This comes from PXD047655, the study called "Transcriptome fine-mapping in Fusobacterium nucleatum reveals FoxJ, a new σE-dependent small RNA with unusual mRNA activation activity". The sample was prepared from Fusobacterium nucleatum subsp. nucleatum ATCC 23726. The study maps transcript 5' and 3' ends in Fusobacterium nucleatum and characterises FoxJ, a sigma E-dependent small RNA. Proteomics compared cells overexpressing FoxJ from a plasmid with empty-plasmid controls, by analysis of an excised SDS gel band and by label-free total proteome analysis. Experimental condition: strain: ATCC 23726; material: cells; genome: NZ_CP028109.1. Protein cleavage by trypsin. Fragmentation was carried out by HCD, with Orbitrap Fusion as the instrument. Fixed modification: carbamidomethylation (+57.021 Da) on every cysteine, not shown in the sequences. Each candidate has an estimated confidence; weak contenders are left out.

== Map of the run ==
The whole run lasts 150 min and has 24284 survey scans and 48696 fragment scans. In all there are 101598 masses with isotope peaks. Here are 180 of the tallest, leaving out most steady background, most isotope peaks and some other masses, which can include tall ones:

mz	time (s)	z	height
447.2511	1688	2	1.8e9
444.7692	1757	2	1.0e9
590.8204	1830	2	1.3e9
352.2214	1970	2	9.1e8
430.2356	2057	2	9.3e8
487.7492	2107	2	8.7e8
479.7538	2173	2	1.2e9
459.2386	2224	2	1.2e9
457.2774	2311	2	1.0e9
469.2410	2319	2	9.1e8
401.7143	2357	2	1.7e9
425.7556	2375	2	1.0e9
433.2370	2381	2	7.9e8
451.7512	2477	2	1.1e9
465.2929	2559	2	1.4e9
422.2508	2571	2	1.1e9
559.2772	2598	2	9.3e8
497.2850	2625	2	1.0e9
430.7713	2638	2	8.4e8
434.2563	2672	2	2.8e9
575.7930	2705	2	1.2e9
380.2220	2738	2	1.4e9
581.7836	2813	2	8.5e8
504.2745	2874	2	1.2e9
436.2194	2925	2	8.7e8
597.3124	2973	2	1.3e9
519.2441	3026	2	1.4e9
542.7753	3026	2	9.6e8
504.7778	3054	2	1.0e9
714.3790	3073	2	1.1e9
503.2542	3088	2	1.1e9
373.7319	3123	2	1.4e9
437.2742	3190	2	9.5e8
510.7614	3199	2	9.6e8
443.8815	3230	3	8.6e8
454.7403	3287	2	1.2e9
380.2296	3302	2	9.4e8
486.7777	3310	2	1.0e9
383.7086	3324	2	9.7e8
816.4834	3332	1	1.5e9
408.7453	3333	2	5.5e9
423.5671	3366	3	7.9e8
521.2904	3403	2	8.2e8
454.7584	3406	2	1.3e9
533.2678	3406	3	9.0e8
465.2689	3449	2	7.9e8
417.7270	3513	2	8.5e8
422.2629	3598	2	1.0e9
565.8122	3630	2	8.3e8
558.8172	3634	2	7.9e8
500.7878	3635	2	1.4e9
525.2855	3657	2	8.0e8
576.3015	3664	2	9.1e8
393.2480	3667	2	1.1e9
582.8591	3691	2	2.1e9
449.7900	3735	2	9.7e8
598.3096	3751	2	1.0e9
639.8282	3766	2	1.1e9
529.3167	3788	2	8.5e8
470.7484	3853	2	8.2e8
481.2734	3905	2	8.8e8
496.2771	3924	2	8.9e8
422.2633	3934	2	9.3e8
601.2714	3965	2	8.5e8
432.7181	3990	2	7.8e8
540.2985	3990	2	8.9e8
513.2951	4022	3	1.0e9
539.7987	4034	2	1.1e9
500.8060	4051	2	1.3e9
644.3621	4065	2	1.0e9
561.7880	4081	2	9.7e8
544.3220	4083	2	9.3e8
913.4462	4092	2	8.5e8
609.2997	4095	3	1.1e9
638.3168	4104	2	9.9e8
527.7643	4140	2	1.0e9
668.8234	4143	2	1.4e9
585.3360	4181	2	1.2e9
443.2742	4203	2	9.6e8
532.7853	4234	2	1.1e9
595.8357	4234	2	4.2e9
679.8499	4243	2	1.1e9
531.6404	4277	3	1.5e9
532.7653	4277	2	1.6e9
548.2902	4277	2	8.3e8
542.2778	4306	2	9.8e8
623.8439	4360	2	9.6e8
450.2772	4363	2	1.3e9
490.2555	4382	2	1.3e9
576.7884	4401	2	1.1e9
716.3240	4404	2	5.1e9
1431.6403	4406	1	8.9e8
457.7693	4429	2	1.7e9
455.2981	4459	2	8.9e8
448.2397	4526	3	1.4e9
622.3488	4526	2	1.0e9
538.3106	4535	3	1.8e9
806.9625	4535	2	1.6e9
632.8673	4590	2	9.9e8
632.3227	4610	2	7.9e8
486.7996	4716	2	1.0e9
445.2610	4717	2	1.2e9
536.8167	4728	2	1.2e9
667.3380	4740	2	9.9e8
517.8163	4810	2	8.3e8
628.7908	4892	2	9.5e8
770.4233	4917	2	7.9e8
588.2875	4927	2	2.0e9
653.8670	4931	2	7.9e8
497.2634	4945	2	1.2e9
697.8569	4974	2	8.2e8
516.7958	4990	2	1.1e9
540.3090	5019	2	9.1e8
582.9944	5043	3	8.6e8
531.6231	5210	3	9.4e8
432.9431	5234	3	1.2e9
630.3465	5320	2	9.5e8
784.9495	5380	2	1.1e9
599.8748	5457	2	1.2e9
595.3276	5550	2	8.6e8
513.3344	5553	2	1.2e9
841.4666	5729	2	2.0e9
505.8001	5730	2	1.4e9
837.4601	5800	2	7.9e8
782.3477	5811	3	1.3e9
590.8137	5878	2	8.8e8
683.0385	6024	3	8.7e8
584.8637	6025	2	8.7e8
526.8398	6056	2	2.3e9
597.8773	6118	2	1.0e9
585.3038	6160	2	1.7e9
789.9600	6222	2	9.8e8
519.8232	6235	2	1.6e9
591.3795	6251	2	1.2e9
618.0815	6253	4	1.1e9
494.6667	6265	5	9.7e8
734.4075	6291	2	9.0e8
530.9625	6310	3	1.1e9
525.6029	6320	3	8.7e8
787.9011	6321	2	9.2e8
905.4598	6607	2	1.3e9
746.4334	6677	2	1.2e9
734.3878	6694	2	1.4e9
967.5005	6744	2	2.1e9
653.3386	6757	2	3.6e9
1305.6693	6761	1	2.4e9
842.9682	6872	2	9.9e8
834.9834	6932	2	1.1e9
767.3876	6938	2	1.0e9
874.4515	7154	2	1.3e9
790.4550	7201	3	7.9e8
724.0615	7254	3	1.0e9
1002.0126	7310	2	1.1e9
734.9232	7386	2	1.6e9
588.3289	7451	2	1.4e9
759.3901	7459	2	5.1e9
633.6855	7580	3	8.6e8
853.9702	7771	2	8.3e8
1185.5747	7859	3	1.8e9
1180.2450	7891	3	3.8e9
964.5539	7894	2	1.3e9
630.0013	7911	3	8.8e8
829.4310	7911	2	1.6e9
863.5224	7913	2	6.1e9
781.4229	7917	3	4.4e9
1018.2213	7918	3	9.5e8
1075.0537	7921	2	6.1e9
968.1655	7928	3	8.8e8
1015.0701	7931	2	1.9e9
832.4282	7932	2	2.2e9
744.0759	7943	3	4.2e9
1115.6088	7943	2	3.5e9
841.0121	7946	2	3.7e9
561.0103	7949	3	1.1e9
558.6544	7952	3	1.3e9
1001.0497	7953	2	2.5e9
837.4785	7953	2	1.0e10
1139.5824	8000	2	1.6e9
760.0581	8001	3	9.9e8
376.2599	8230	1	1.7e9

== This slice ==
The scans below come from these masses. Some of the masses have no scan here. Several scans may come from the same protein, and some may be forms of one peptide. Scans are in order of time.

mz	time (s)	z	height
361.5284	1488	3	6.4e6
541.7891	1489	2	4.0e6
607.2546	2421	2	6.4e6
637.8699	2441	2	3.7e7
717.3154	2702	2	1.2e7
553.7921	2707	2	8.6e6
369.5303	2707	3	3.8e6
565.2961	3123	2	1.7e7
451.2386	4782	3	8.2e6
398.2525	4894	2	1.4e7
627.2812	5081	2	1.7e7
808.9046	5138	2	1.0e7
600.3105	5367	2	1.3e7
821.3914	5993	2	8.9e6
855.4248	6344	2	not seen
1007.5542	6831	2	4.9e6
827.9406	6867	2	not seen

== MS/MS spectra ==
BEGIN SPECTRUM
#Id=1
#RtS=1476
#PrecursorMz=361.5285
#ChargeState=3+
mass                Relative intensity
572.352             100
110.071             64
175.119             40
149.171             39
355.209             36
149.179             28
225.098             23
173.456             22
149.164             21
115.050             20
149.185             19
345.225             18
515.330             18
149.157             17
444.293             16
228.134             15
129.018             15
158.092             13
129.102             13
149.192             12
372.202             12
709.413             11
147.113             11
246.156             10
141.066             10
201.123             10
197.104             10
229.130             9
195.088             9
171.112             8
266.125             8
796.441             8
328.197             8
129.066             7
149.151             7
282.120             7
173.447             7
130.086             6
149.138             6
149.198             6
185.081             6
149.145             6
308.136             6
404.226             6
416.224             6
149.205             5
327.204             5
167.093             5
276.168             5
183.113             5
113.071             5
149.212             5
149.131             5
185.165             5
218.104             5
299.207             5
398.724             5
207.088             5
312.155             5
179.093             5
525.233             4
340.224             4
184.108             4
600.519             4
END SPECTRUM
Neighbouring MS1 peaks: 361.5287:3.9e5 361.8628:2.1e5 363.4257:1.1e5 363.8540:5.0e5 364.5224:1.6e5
Top hit: GGATSHGAVVAR (confident, 99%)
Source protein: Pyruvate, phosphate dikinase (ppdK, D5RDT8)
Annotation: 572.352 (y6) | 110.071 (H immonium) | 175.119 (y1) | 355.209 (y7(2+)) | 225.098 (internal SH) | 115.050 (b2) | 345.225 (y3) | 515.330 (y5) | 444.293 (y4) | 228.134 (internal GAV) | 158.092 (a3) | 709.413 (y7) | 246.156 (y2) | 197.104 (internal SH-28) | 229.130 (y2-17) | 195.088 (internal HG) | 171.112 (internal AV) | 266.125 (internal HGA) | 796.441 (y8) | 328.197 (y3-17) | 129.066 (internal GA) | 282.120 (internal SHG) | 327.204 (internal GAVV) | 167.093 (internal HG-28) | 398.724 (y8(2+)) | 207.088 (internal SH-18)

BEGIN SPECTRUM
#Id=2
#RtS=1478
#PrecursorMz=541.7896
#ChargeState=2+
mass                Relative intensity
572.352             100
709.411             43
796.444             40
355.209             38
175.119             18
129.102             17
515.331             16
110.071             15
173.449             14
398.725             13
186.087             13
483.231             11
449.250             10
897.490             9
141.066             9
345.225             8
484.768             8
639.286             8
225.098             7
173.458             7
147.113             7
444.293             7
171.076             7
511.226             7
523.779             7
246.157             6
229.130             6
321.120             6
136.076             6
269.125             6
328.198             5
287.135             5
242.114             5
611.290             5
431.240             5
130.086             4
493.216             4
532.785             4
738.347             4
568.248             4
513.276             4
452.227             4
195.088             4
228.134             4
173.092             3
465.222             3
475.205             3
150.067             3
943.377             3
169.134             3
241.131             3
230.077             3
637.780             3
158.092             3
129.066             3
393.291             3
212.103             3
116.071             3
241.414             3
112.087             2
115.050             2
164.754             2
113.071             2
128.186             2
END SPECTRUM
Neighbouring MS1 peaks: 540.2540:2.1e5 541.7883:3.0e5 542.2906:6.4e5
The same neutral mass as scan 1, in a different charge state and at about the same time. Shared peaks include that scan's y3, y4, y5, y6, y7, y7(2+), y8 and y8(2+).
Top hit: GGATSHGAVVAR (confident, 99%)
Source protein: Pyruvate, phosphate dikinase (ppdK, D5RDT8)
Annotation: 572.352 (y6) | 709.411 (y7) | 796.444 (y8) | 355.209 (y7(2+)) | 175.119 (y1) | 515.331 (y5) | 110.071 (H immonium) | 398.725 (y8(2+)) | 186.087 (b3) | 483.231 (a6) | 449.250 (y9(2+)) | 897.490 (y9) | 345.225 (y3) | 484.768 (y10(2+)) | 639.286 (b8) | 225.098 (internal SH) | 444.293 (y4) | 511.226 (b6) | 246.157 (y2) | 229.130 (y2-17) | 269.125 (b4-18) | 328.198 (y3-17) | 287.135 (b4) | 611.290 (a8) | 493.216 (b6-18) | 532.785 (precursor-18(2+)) | 738.347 (b9) | 568.248 (b7) | 513.276 (y11(2+)) | 195.088 (internal HG) | 228.134 (internal GAV) | 173.092 (internal AT) | 158.092 (a3) | 129.066 (internal GA) | 112.087 (R-17 immonium) | 115.050 (b2)

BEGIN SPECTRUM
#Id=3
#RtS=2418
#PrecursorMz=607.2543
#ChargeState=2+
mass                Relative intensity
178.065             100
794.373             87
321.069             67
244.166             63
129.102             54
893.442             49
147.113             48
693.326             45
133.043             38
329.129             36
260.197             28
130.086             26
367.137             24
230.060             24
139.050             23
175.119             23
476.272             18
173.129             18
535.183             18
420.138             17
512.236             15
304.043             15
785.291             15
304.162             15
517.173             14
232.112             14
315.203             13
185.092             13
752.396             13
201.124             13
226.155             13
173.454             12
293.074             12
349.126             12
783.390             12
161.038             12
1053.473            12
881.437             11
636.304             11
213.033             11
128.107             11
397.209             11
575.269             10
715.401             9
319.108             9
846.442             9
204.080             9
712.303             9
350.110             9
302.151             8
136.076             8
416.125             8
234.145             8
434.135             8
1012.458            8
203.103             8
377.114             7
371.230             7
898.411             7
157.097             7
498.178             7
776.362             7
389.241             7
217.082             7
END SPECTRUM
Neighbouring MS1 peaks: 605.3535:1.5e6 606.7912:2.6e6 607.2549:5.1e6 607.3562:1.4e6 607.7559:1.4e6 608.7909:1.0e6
Top hit: CCVTGCSEIK (confident, 99%)
Source protein: Pyruvate, phosphate dikinase (ppdK, D5RDT8)
Annotation: 794.373 (y7) | 321.069 (b2) | 129.102 (y1-18) | 893.442 (y8) | 147.113 (y1) | 693.326 (y6) | 133.043 (a1) | 260.197 (y2) | 130.086 (y1-17) | 476.272 (y4) | 420.138 (b3) | 293.074 (a2) | 1053.473 (y9) | 636.304 (y5) | 319.108 (internal TGC) | 434.135 (internal GCSE) | 377.114 (internal CSE) | 371.230 (y3-18) | 776.362 (y7-18) | 389.241 (y3)
Likely co-fragmented peptide: DNHMTGEIAPK (2+, m/z 606.79): 244.166 (y2) | 315.203 (y3) | 367.137 (b3) | 498.178 (b4) | 715.401 (y7) | 785.291 (b7) | 846.442 (y8)

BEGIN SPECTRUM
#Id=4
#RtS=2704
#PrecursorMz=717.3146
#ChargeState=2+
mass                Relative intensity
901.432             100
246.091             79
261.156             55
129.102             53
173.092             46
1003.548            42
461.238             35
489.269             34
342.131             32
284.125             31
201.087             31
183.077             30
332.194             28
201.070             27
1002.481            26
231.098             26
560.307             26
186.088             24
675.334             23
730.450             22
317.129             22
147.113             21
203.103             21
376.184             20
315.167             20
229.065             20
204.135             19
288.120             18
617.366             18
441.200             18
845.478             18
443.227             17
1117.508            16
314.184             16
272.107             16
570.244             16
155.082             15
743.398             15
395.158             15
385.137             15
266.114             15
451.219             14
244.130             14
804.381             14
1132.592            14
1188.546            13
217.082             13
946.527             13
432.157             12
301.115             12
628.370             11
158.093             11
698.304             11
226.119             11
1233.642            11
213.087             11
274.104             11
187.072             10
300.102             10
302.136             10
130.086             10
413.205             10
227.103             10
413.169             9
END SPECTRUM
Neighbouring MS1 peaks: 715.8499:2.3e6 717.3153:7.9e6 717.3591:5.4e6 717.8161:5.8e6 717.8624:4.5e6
Top hit: MNADTPEDVEQGK (confident, 99%)
Source protein: Pyruvate, phosphate dikinase (ppdK, D5RDT8)
Annotation: 901.432 (y8) | 246.091 (b2) | 129.102 (y1-18) | 461.238 (y4) | 342.131 (internal PED) | 332.194 (y3) | 1002.481 (y9) | 560.307 (y5) | 675.334 (y6) | 317.129 (b3) | 147.113 (y1) | 315.167 (y3-17) | 229.065 (b2-17) | 204.135 (y2) | 288.120 (internal ADT) | 441.200 (internal PEDV) | 443.227 (y4-18) | 1117.508 (y10) | 314.184 (y3-18) | 570.244 (internal PEDVE) | 451.219 (y8(2+)) | 804.381 (y7) | 1188.546 (y11) | 432.157 (b4) | 301.115 (internal NAD) | 698.304 (internal PEDVEQ) | 300.102 (b3-17) | 130.086 (y1-17)
Likely co-fragmented peptide: EATEGTDLKLDNK (2+, m/z 717.36): 201.087 (b2) | 261.156 (y2) | 302.136 (b3) | 376.184 (y3) | 489.269 (y4) | 617.366 (y5) | 730.450 (y6) | 845.478 (y7) | 946.527 (y8) | 1003.548 (y9) | 1132.592 (y10) | 1233.642 (y11)

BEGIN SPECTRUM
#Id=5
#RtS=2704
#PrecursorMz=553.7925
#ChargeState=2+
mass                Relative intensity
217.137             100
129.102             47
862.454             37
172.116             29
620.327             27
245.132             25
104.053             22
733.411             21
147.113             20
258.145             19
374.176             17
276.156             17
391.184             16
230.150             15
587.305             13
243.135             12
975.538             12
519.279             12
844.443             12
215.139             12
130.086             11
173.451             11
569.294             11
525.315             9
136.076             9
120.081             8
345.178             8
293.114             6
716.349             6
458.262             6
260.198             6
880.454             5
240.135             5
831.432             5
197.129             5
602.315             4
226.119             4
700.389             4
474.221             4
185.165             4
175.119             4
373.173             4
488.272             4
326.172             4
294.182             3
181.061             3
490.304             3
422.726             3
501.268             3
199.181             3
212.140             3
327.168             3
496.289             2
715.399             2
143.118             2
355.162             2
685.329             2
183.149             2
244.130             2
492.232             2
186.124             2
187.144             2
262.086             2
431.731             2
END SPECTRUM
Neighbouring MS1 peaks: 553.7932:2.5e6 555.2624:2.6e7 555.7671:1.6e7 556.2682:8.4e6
Top hit: MLEITKDEK (confident, 99%)
Source protein: Pyruvate, phosphate dikinase (ppdK, D5RDT8)
Annotation: 217.137 (a2) | 129.102 (y1-18) | 862.454 (y7) | 620.327 (y5) | 245.132 (b2) | 104.053 (M immonium) | 733.411 (y6) | 147.113 (y1) | 258.145 (y2-18) | 374.176 (b3) | 276.156 (y2) | 391.184 (y3) | 230.150 (internal TK) | 243.135 (internal LE) | 975.538 (y8) | 519.279 (y4) | 844.443 (y7-18) | 215.139 (internal IT) | 130.086 (y1-17) | 345.178 (internal TKD) | 458.262 (internal ITKD) | 831.432 (b7) | 197.129 (internal IT-18) | 602.315 (y5-18) | 474.221 (internal TKDE) | 373.173 (y3-18) | 488.272 (y8(2+)) | 422.726 (y7-18(2+)) | 501.268 (y4-18) | 212.140 (internal TK-18) | 327.168 (internal TKD-18) | 715.399 (y6-18) | 244.130 (internal KD) | 187.144 (internal IT-28) | 431.731 (y7(2+))

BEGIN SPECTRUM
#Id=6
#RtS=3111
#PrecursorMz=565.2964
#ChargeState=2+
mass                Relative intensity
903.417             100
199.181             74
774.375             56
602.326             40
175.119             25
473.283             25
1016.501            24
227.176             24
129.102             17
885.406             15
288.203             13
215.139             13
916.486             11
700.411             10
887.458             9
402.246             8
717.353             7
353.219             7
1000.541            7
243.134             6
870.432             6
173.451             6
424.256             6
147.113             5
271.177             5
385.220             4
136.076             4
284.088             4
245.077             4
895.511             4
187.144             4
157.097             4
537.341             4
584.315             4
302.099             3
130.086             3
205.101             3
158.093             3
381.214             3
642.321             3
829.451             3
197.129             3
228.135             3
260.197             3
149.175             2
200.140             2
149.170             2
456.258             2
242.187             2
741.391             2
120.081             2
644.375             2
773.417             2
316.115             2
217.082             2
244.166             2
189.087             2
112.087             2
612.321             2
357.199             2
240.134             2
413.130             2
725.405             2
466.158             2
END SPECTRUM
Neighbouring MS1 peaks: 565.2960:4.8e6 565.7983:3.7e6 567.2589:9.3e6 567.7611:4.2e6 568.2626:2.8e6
Top hit: ILEGDEANIR (confident, 99%)
Source protein: Pyruvate, phosphate dikinase (ppdK, D5RDT8)
Annotation: 903.417 (y8) | 199.181 (a2) | 774.375 (y7) | 602.326 (y5) | 175.119 (y1) | 473.283 (y4) | 1016.501 (y9) | 227.176 (b2) | 885.406 (y8-18) | 288.203 (y2) | 215.139 (internal LE-28) | 402.246 (y3) | 717.353 (y6) | 243.134 (internal LE) | 271.177 (y2-17) | 385.220 (y3-17) | 284.088 (internal EGD-18) | 245.077 (internal DE) | 584.315 (y5-18) | 302.099 (internal EGD) | 158.093 (y1-17) | 228.135 (internal NI) | 200.140 (internal NI-28) | 456.258 (y4-17) | 316.115 (internal DEA) | 217.082 (internal DE-28) | 112.087 (R-17 immonium)

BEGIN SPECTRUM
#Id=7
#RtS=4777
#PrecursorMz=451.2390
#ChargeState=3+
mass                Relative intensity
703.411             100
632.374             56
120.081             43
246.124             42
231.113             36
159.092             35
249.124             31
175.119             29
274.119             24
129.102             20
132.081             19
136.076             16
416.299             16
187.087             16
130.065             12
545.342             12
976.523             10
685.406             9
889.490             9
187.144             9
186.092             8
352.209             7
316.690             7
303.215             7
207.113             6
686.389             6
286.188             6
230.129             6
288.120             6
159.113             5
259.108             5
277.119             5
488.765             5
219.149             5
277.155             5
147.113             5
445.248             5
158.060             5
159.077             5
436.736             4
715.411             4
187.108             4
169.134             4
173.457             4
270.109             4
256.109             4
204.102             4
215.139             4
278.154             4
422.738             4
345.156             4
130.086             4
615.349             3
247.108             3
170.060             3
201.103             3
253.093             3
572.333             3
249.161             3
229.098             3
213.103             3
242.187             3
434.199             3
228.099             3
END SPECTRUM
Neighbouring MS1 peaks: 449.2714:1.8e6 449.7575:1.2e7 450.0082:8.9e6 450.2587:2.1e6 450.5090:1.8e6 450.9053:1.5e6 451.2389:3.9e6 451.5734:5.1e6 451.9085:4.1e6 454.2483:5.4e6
Top hit: EFVSWASEIKR (confident, 99%)
Source protein: Pyruvate, phosphate dikinase (ppdK, D5RDT8)
Annotation: 703.411 (y6) | 632.374 (y5) | 120.081 (F immonium) | 246.124 (internal SW-28) | 159.092 (W immonium) | 249.124 (a2) | 175.119 (y1) | 274.119 (internal SW) | 416.299 (y3) | 545.342 (y4) | 976.523 (y8) | 685.406 (y6-18) | 889.490 (y7) | 352.209 (y6(2+)) | 316.690 (y5(2+)) | 303.215 (y2) | 686.389 (y6-17) | 286.188 (y2-17) | 288.120 (internal ASE) | 159.113 (internal VS-28) | 259.108 (b2-18) | 277.119 (b2) | 488.765 (y8(2+)) | 445.248 (y7(2+)) | 159.077 (internal AS) | 436.736 (y7-17(2+)) | 187.108 (internal VS) | 270.109 (internal ASE-18) | 256.109 (internal SW-18) | 345.156 (internal SWA) | 615.349 (y5-17) | 242.187 (internal IK)

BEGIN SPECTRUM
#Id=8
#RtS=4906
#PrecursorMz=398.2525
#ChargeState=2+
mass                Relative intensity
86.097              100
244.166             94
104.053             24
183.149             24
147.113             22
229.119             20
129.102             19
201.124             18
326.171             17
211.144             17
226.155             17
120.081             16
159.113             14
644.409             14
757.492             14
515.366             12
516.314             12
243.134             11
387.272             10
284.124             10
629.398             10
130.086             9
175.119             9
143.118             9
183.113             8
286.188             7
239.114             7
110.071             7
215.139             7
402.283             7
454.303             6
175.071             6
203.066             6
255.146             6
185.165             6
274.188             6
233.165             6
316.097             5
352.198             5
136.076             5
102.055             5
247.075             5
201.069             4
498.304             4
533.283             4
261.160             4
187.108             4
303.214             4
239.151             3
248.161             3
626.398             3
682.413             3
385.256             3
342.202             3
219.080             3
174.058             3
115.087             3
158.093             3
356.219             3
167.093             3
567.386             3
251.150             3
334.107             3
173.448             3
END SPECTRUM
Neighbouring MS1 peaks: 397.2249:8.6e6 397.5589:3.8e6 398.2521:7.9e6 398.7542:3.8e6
Top hit: IDLPIPK (confident, 99%)
Source protein: Pyruvate, phosphate dikinase (ppdK, D5RDT8)
Annotation: 86.097 (L/I immonium) | 244.166 (y2) | 147.113 (y1) | 229.119 (b2) | 129.102 (y1-18) | 201.124 (a2) | 326.171 (internal DLP) | 226.155 (y2-18) | 130.086 (y1-17) | 454.303 (y4) | 682.413 (y6) | 342.202 (b3) | 567.386 (y5)
Likely co-fragmented peptide: MDSVLELVRK (3+, m/z 397.22): 247.075 (b2) | 303.214 (y2) | 334.107 (b3) | 402.283 (y3) | 515.366 (y4) | 644.409 (y5) | 757.492 (y6)

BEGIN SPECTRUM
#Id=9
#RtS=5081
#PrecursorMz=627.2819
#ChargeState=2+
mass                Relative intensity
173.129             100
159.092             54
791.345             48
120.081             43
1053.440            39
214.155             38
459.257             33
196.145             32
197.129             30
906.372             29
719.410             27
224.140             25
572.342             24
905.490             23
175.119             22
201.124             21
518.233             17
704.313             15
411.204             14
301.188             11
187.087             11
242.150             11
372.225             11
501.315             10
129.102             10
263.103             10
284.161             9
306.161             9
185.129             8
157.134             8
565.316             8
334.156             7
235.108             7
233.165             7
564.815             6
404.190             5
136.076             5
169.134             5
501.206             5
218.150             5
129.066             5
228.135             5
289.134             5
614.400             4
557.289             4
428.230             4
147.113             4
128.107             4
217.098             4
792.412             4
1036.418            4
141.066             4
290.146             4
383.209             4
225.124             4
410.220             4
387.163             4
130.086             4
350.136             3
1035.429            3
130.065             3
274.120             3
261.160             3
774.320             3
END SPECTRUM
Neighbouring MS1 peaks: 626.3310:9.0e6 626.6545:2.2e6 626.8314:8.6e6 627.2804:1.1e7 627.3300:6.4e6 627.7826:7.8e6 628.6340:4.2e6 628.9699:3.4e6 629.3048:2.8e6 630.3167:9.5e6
Top hit: SIFDSWNNDR (confident, 99%)
Source protein: Pyruvate, phosphate dikinase (ppdK, D5RDT8)
Annotation: 173.129 (a2) | 159.092 (W immonium) | 791.345 (y6) | 120.081 (F immonium) | 1053.440 (y8) | 906.372 (y7) | 175.119 (y1) | 201.124 (b2) | 518.233 (y4) | 704.313 (y5) | 263.103 (internal FD) | 235.108 (internal FD-28) | 233.165 (internal IF-28) | 404.190 (y3) | 501.206 (y4-17) | 1036.418 (y8-17) | 290.146 (y2) | 387.163 (y3-17) | 350.136 (internal FDS) | 1035.429 (y8-18) | 274.120 (internal SW) | 261.160 (internal IF) | 774.320 (y6-17)

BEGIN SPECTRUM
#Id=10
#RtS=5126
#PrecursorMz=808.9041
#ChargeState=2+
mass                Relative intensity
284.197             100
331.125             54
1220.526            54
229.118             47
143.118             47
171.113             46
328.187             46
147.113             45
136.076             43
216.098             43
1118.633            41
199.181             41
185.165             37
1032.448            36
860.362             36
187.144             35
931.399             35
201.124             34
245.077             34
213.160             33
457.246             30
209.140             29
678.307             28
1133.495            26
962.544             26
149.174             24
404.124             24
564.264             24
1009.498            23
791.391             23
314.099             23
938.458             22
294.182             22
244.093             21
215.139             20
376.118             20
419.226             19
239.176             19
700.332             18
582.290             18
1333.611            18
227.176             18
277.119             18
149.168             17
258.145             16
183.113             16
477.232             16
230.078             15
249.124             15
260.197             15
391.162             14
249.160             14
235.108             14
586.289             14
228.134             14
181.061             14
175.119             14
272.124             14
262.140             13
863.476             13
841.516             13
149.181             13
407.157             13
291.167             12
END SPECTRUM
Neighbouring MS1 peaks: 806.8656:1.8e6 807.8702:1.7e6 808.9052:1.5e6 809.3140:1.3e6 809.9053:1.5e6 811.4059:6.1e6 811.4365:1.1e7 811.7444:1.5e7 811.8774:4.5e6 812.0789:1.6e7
Top hit: GIIISTTACNEYFK (confident, 99%)
Source protein: Pyruvate, phosphate dikinase (ppdK, D5RDT8)
Annotation: 284.197 (b3) | 1220.526 (y10) | 143.118 (a2) | 171.113 (b2) | 147.113 (y1) | 136.076 (Y immonium) | 1032.448 (y8) | 860.362 (y6) | 931.399 (y7) | 457.246 (y3) | 1133.495 (y9) | 404.124 (internal CNE) | 294.182 (y2) | 700.332 (y5) | 1333.611 (y11) | 586.289 (y4) | 407.157 (internal NEY)

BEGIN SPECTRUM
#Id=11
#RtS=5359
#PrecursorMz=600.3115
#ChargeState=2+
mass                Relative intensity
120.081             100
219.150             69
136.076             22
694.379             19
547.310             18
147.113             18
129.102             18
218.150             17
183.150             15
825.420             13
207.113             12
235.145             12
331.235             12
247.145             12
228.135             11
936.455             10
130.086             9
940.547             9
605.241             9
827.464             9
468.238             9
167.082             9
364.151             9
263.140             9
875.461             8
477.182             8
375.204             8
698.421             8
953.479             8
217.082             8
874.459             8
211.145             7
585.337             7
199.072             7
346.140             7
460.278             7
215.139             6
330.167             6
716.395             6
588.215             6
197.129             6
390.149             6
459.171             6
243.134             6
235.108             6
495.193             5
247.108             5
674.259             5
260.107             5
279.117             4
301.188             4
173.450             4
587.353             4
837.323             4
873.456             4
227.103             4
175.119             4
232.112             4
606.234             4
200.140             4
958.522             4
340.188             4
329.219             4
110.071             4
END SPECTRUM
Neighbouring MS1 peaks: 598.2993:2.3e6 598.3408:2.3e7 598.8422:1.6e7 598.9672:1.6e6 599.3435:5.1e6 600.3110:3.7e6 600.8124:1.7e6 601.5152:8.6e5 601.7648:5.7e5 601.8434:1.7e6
Top hit: FVQMFSEIAK (confident, 99%)
Source protein: Pyruvate, phosphate dikinase (ppdK, D5RDT8)
Annotation: 120.081 (F immonium) | 219.150 (a2) | 694.379 (y6) | 547.310 (y5) | 147.113 (y1) | 129.102 (y1-18) | 218.150 (y2) | 825.420 (y7) | 207.113 (internal FS-28) | 331.235 (y3) | 247.145 (b2) | 228.135 (internal VQ) | 936.455 (y8-17) | 130.086 (y1-17) | 468.238 (y8-18(2+)) | 364.151 (internal FSE) | 375.204 (b3) | 953.479 (y8) | 217.082 (internal SE) | 199.072 (internal SE-18) | 346.140 (internal FSE-18) | 460.278 (y4) | 215.139 (internal EI-28) | 330.167 (internal SEI) | 243.134 (internal EI) | 235.108 (internal FS) | 495.193 (internal MFSE) | 260.107 (internal QM) | 279.117 (internal MF) | 232.112 (internal QM-28) | 200.140 (y2-18)

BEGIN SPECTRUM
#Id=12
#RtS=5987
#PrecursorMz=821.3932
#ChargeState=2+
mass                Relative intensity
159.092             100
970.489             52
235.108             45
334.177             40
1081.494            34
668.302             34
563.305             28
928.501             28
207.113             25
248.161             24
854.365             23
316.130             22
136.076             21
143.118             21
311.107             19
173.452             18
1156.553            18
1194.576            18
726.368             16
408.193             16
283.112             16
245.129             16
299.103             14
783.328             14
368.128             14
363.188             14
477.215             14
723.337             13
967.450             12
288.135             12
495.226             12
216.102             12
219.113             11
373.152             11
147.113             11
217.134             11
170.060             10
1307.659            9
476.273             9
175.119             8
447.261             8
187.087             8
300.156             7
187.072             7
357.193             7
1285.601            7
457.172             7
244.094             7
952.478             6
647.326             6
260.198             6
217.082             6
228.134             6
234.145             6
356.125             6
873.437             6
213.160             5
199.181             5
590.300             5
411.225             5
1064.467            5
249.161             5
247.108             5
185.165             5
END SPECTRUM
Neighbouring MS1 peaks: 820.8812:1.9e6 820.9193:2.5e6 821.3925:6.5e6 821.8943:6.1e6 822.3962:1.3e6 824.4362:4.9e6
Top hit: GIWEGEPFYSIDTK (confident, 99%)
Source protein: Pyruvate, phosphate dikinase (ppdK, D5RDT8)
Annotation: 159.092 (W immonium) | 970.489 (y8) | 563.305 (y5) | 248.161 (y2) | 136.076 (Y immonium) | 143.118 (a2) | 1156.553 (y10) | 726.368 (y6) | 408.193 (internal PFY) | 363.188 (y3) | 723.337 (internal PFYSID) | 495.226 (internal PFYS) | 373.152 (internal WEG) | 147.113 (y1) | 476.273 (y4) | 357.193 (b3) | 1285.601 (y11) | 952.478 (y8-18) | 873.437 (y7)
Likely co-fragmented peptide: AYVLINLADSYNER (2+, m/z 820.92): 175.119 (y1) | 235.108 (b2) | 334.177 (b3) | 447.261 (b4) | 668.302 (y5) | 783.328 (y6) | 854.365 (y7) | 967.450 (y8) | 1081.494 (y9) | 1194.576 (y10) | 1307.659 (y11)

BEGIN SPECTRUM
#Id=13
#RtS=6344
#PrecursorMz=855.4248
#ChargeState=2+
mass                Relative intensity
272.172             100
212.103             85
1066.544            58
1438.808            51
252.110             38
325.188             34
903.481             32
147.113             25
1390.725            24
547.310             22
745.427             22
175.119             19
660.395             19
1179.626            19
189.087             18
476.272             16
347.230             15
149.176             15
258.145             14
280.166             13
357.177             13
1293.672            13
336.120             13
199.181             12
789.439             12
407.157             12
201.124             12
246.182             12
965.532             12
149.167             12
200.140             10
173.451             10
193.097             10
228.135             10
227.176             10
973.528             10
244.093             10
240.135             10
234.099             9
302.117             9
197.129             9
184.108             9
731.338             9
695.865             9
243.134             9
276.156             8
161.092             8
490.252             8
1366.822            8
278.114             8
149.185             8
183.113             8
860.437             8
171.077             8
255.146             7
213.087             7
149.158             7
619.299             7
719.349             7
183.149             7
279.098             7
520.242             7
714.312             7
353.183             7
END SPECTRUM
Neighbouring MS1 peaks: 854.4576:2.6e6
Top hit: TSMPNIYNELAETVK (confident, 99%)
Source protein: Pyruvate, phosphate dikinase (ppdK, D5RDT8)
Annotation: 1066.544 (y9) | 325.188 (internal PNI) | 903.481 (y8) | 147.113 (y1) | 1390.725 (y12) | 547.310 (y5) | 660.395 (y6) | 1179.626 (y10) | 189.087 (b2) | 476.272 (y4) | 347.230 (y3) | 357.177 (internal NEL) | 1293.672 (y11) | 789.439 (y7) | 407.157 (internal YNE) | 246.182 (y2) | 302.117 (b3-18) | 731.338 (internal PNIYNE) | 695.865 (y12(2+)) | 161.092 (a2) | 171.077 (b2-18) | 520.242 (internal IYNE)

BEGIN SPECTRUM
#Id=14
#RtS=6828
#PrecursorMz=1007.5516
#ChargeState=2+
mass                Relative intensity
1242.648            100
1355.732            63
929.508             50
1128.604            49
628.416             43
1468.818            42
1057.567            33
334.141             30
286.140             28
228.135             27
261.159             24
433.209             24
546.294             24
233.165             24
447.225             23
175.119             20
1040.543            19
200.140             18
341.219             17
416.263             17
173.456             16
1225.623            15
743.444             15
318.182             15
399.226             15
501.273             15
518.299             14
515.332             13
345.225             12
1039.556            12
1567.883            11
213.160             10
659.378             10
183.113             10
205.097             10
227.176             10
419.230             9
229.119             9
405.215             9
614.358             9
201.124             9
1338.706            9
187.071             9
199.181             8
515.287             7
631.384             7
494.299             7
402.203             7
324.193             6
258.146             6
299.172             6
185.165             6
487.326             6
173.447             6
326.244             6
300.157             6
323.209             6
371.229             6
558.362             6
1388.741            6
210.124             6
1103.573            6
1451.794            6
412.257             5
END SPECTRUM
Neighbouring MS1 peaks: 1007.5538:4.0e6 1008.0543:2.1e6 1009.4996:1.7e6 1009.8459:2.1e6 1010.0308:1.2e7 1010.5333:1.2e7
Top hit: IFGEVLLNAQGEDIVAGIR (confident, 99%)
Source protein: Pyruvate, phosphate dikinase (ppdK, D5RDT8)
Annotation: 1242.648 (y12) | 1355.732 (y13) | 929.508 (y9) | 1128.604 (y11) | 628.416 (y6) | 1468.818 (y14) | 1057.567 (y10) | 334.141 (internal FGE) | 286.140 (internal GEV) | 228.135 (internal LN) | 261.159 (b2) | 433.209 (internal FGEV) | 546.294 (b5) | 233.165 (a2) | 447.225 (b4) | 175.119 (y1) | 1040.543 (y10-17) | 200.140 (internal LN-28) | 341.219 (internal LLN) | 416.263 (y4) | 1225.623 (y12-17) | 743.444 (y7) | 318.182 (b3) | 399.226 (internal GEVL) | 518.299 (a5) | 515.332 (y5) | 345.225 (y3) | 1039.556 (y10-18) | 1567.883 (y15) | 213.160 (internal VL) | 659.378 (b6) | 205.097 (internal FG) | 227.176 (internal LL) | 419.230 (a4) | 229.119 (internal EV) | 201.124 (internal EV-28) | 1338.706 (y13-17) | 187.071 (internal GE) | 199.181 (internal LL-28) | 631.384 (a6) | 299.172 (internal LNA) | 185.165 (internal VL-28) | 326.244 (internal VLL) | 1451.794 (y14-17) | 412.257 (internal LLNA)

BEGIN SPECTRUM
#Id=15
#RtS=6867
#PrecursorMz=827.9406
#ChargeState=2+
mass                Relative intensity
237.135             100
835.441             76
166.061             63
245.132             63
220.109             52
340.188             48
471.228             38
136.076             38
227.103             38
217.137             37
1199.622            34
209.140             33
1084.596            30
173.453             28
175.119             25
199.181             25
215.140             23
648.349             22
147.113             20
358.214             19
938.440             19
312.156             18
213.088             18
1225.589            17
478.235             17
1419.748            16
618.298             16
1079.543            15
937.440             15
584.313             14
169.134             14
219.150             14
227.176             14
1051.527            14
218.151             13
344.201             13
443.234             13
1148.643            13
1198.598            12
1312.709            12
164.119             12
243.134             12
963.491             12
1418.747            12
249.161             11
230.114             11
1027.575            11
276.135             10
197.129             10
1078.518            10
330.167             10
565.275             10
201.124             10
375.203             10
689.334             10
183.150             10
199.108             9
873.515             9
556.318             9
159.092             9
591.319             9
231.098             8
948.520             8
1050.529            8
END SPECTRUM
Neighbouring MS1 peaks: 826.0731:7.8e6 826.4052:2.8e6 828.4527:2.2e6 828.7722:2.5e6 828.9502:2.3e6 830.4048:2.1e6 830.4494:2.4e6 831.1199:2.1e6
Top hit: VHPEIMIPFIMEAK (confident, 99%)
Source protein: Pyruvate, phosphate dikinase (ppdK, D5RDT8)
Annotation: 237.135 (b2) | 835.441 (y7) | 340.188 (internal PEI) | 471.228 (internal PEIM) | 209.140 (a2) | 147.113 (y1) | 358.214 (internal IPF) | 478.235 (y4) | 1419.748 (y12 iso1) | 618.298 (internal PFIME) | 584.313 (internal PEIMI) | 218.151 (y2) | 1418.747 (y12) | 330.167 (y3-17) | 201.124 (y2-17) | 689.334 (internal PFIMEA) | 591.319 (y5) | 948.520 (y8)

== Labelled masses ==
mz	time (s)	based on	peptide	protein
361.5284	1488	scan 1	GGATSHGAVVAR	ppdK
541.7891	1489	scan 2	GGATSHGAVVAR	ppdK
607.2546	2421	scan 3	CCVTGCSEIK	ppdK
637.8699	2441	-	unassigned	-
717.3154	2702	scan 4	MNADTPEDVEQGK	ppdK
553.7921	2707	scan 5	MLEITKDEK	ppdK
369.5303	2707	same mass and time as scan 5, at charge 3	MLEITKDEK	ppdK
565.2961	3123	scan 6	ILEGDEANIR	ppdK
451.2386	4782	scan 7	EFVSWASEIKR	ppdK
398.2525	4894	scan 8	IDLPIPK	ppdK
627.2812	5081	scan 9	SIFDSWNNDR	ppdK
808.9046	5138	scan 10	GIIISTTACNEYFK	ppdK
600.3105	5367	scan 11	FVQMFSEIAK	ppdK
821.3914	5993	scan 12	GIWEGEPFYSIDTK	ppdK
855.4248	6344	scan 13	TSMPNIYNELAETVK	ppdK
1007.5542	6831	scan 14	IFGEVLLNAQGEDIVAGIR	ppdK
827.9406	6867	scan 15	VHPEIMIPFIMEAK	ppdK

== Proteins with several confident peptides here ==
- Scans 1, 2, 3, 4, 5, 6, 7, 8, 9, 10, 11, 12, 13, 14 and 15: 14 peptides of Pyruvate, phosphate dikinase (ppdK, D5RDT8). These scans cover residues 31-51, 117-125, 134-143, 191-200, 249-267, 277-291, 427-438, 443-452, 500-510, 515-527, 585-594, 675-688 and 769-782 of its 851 residues.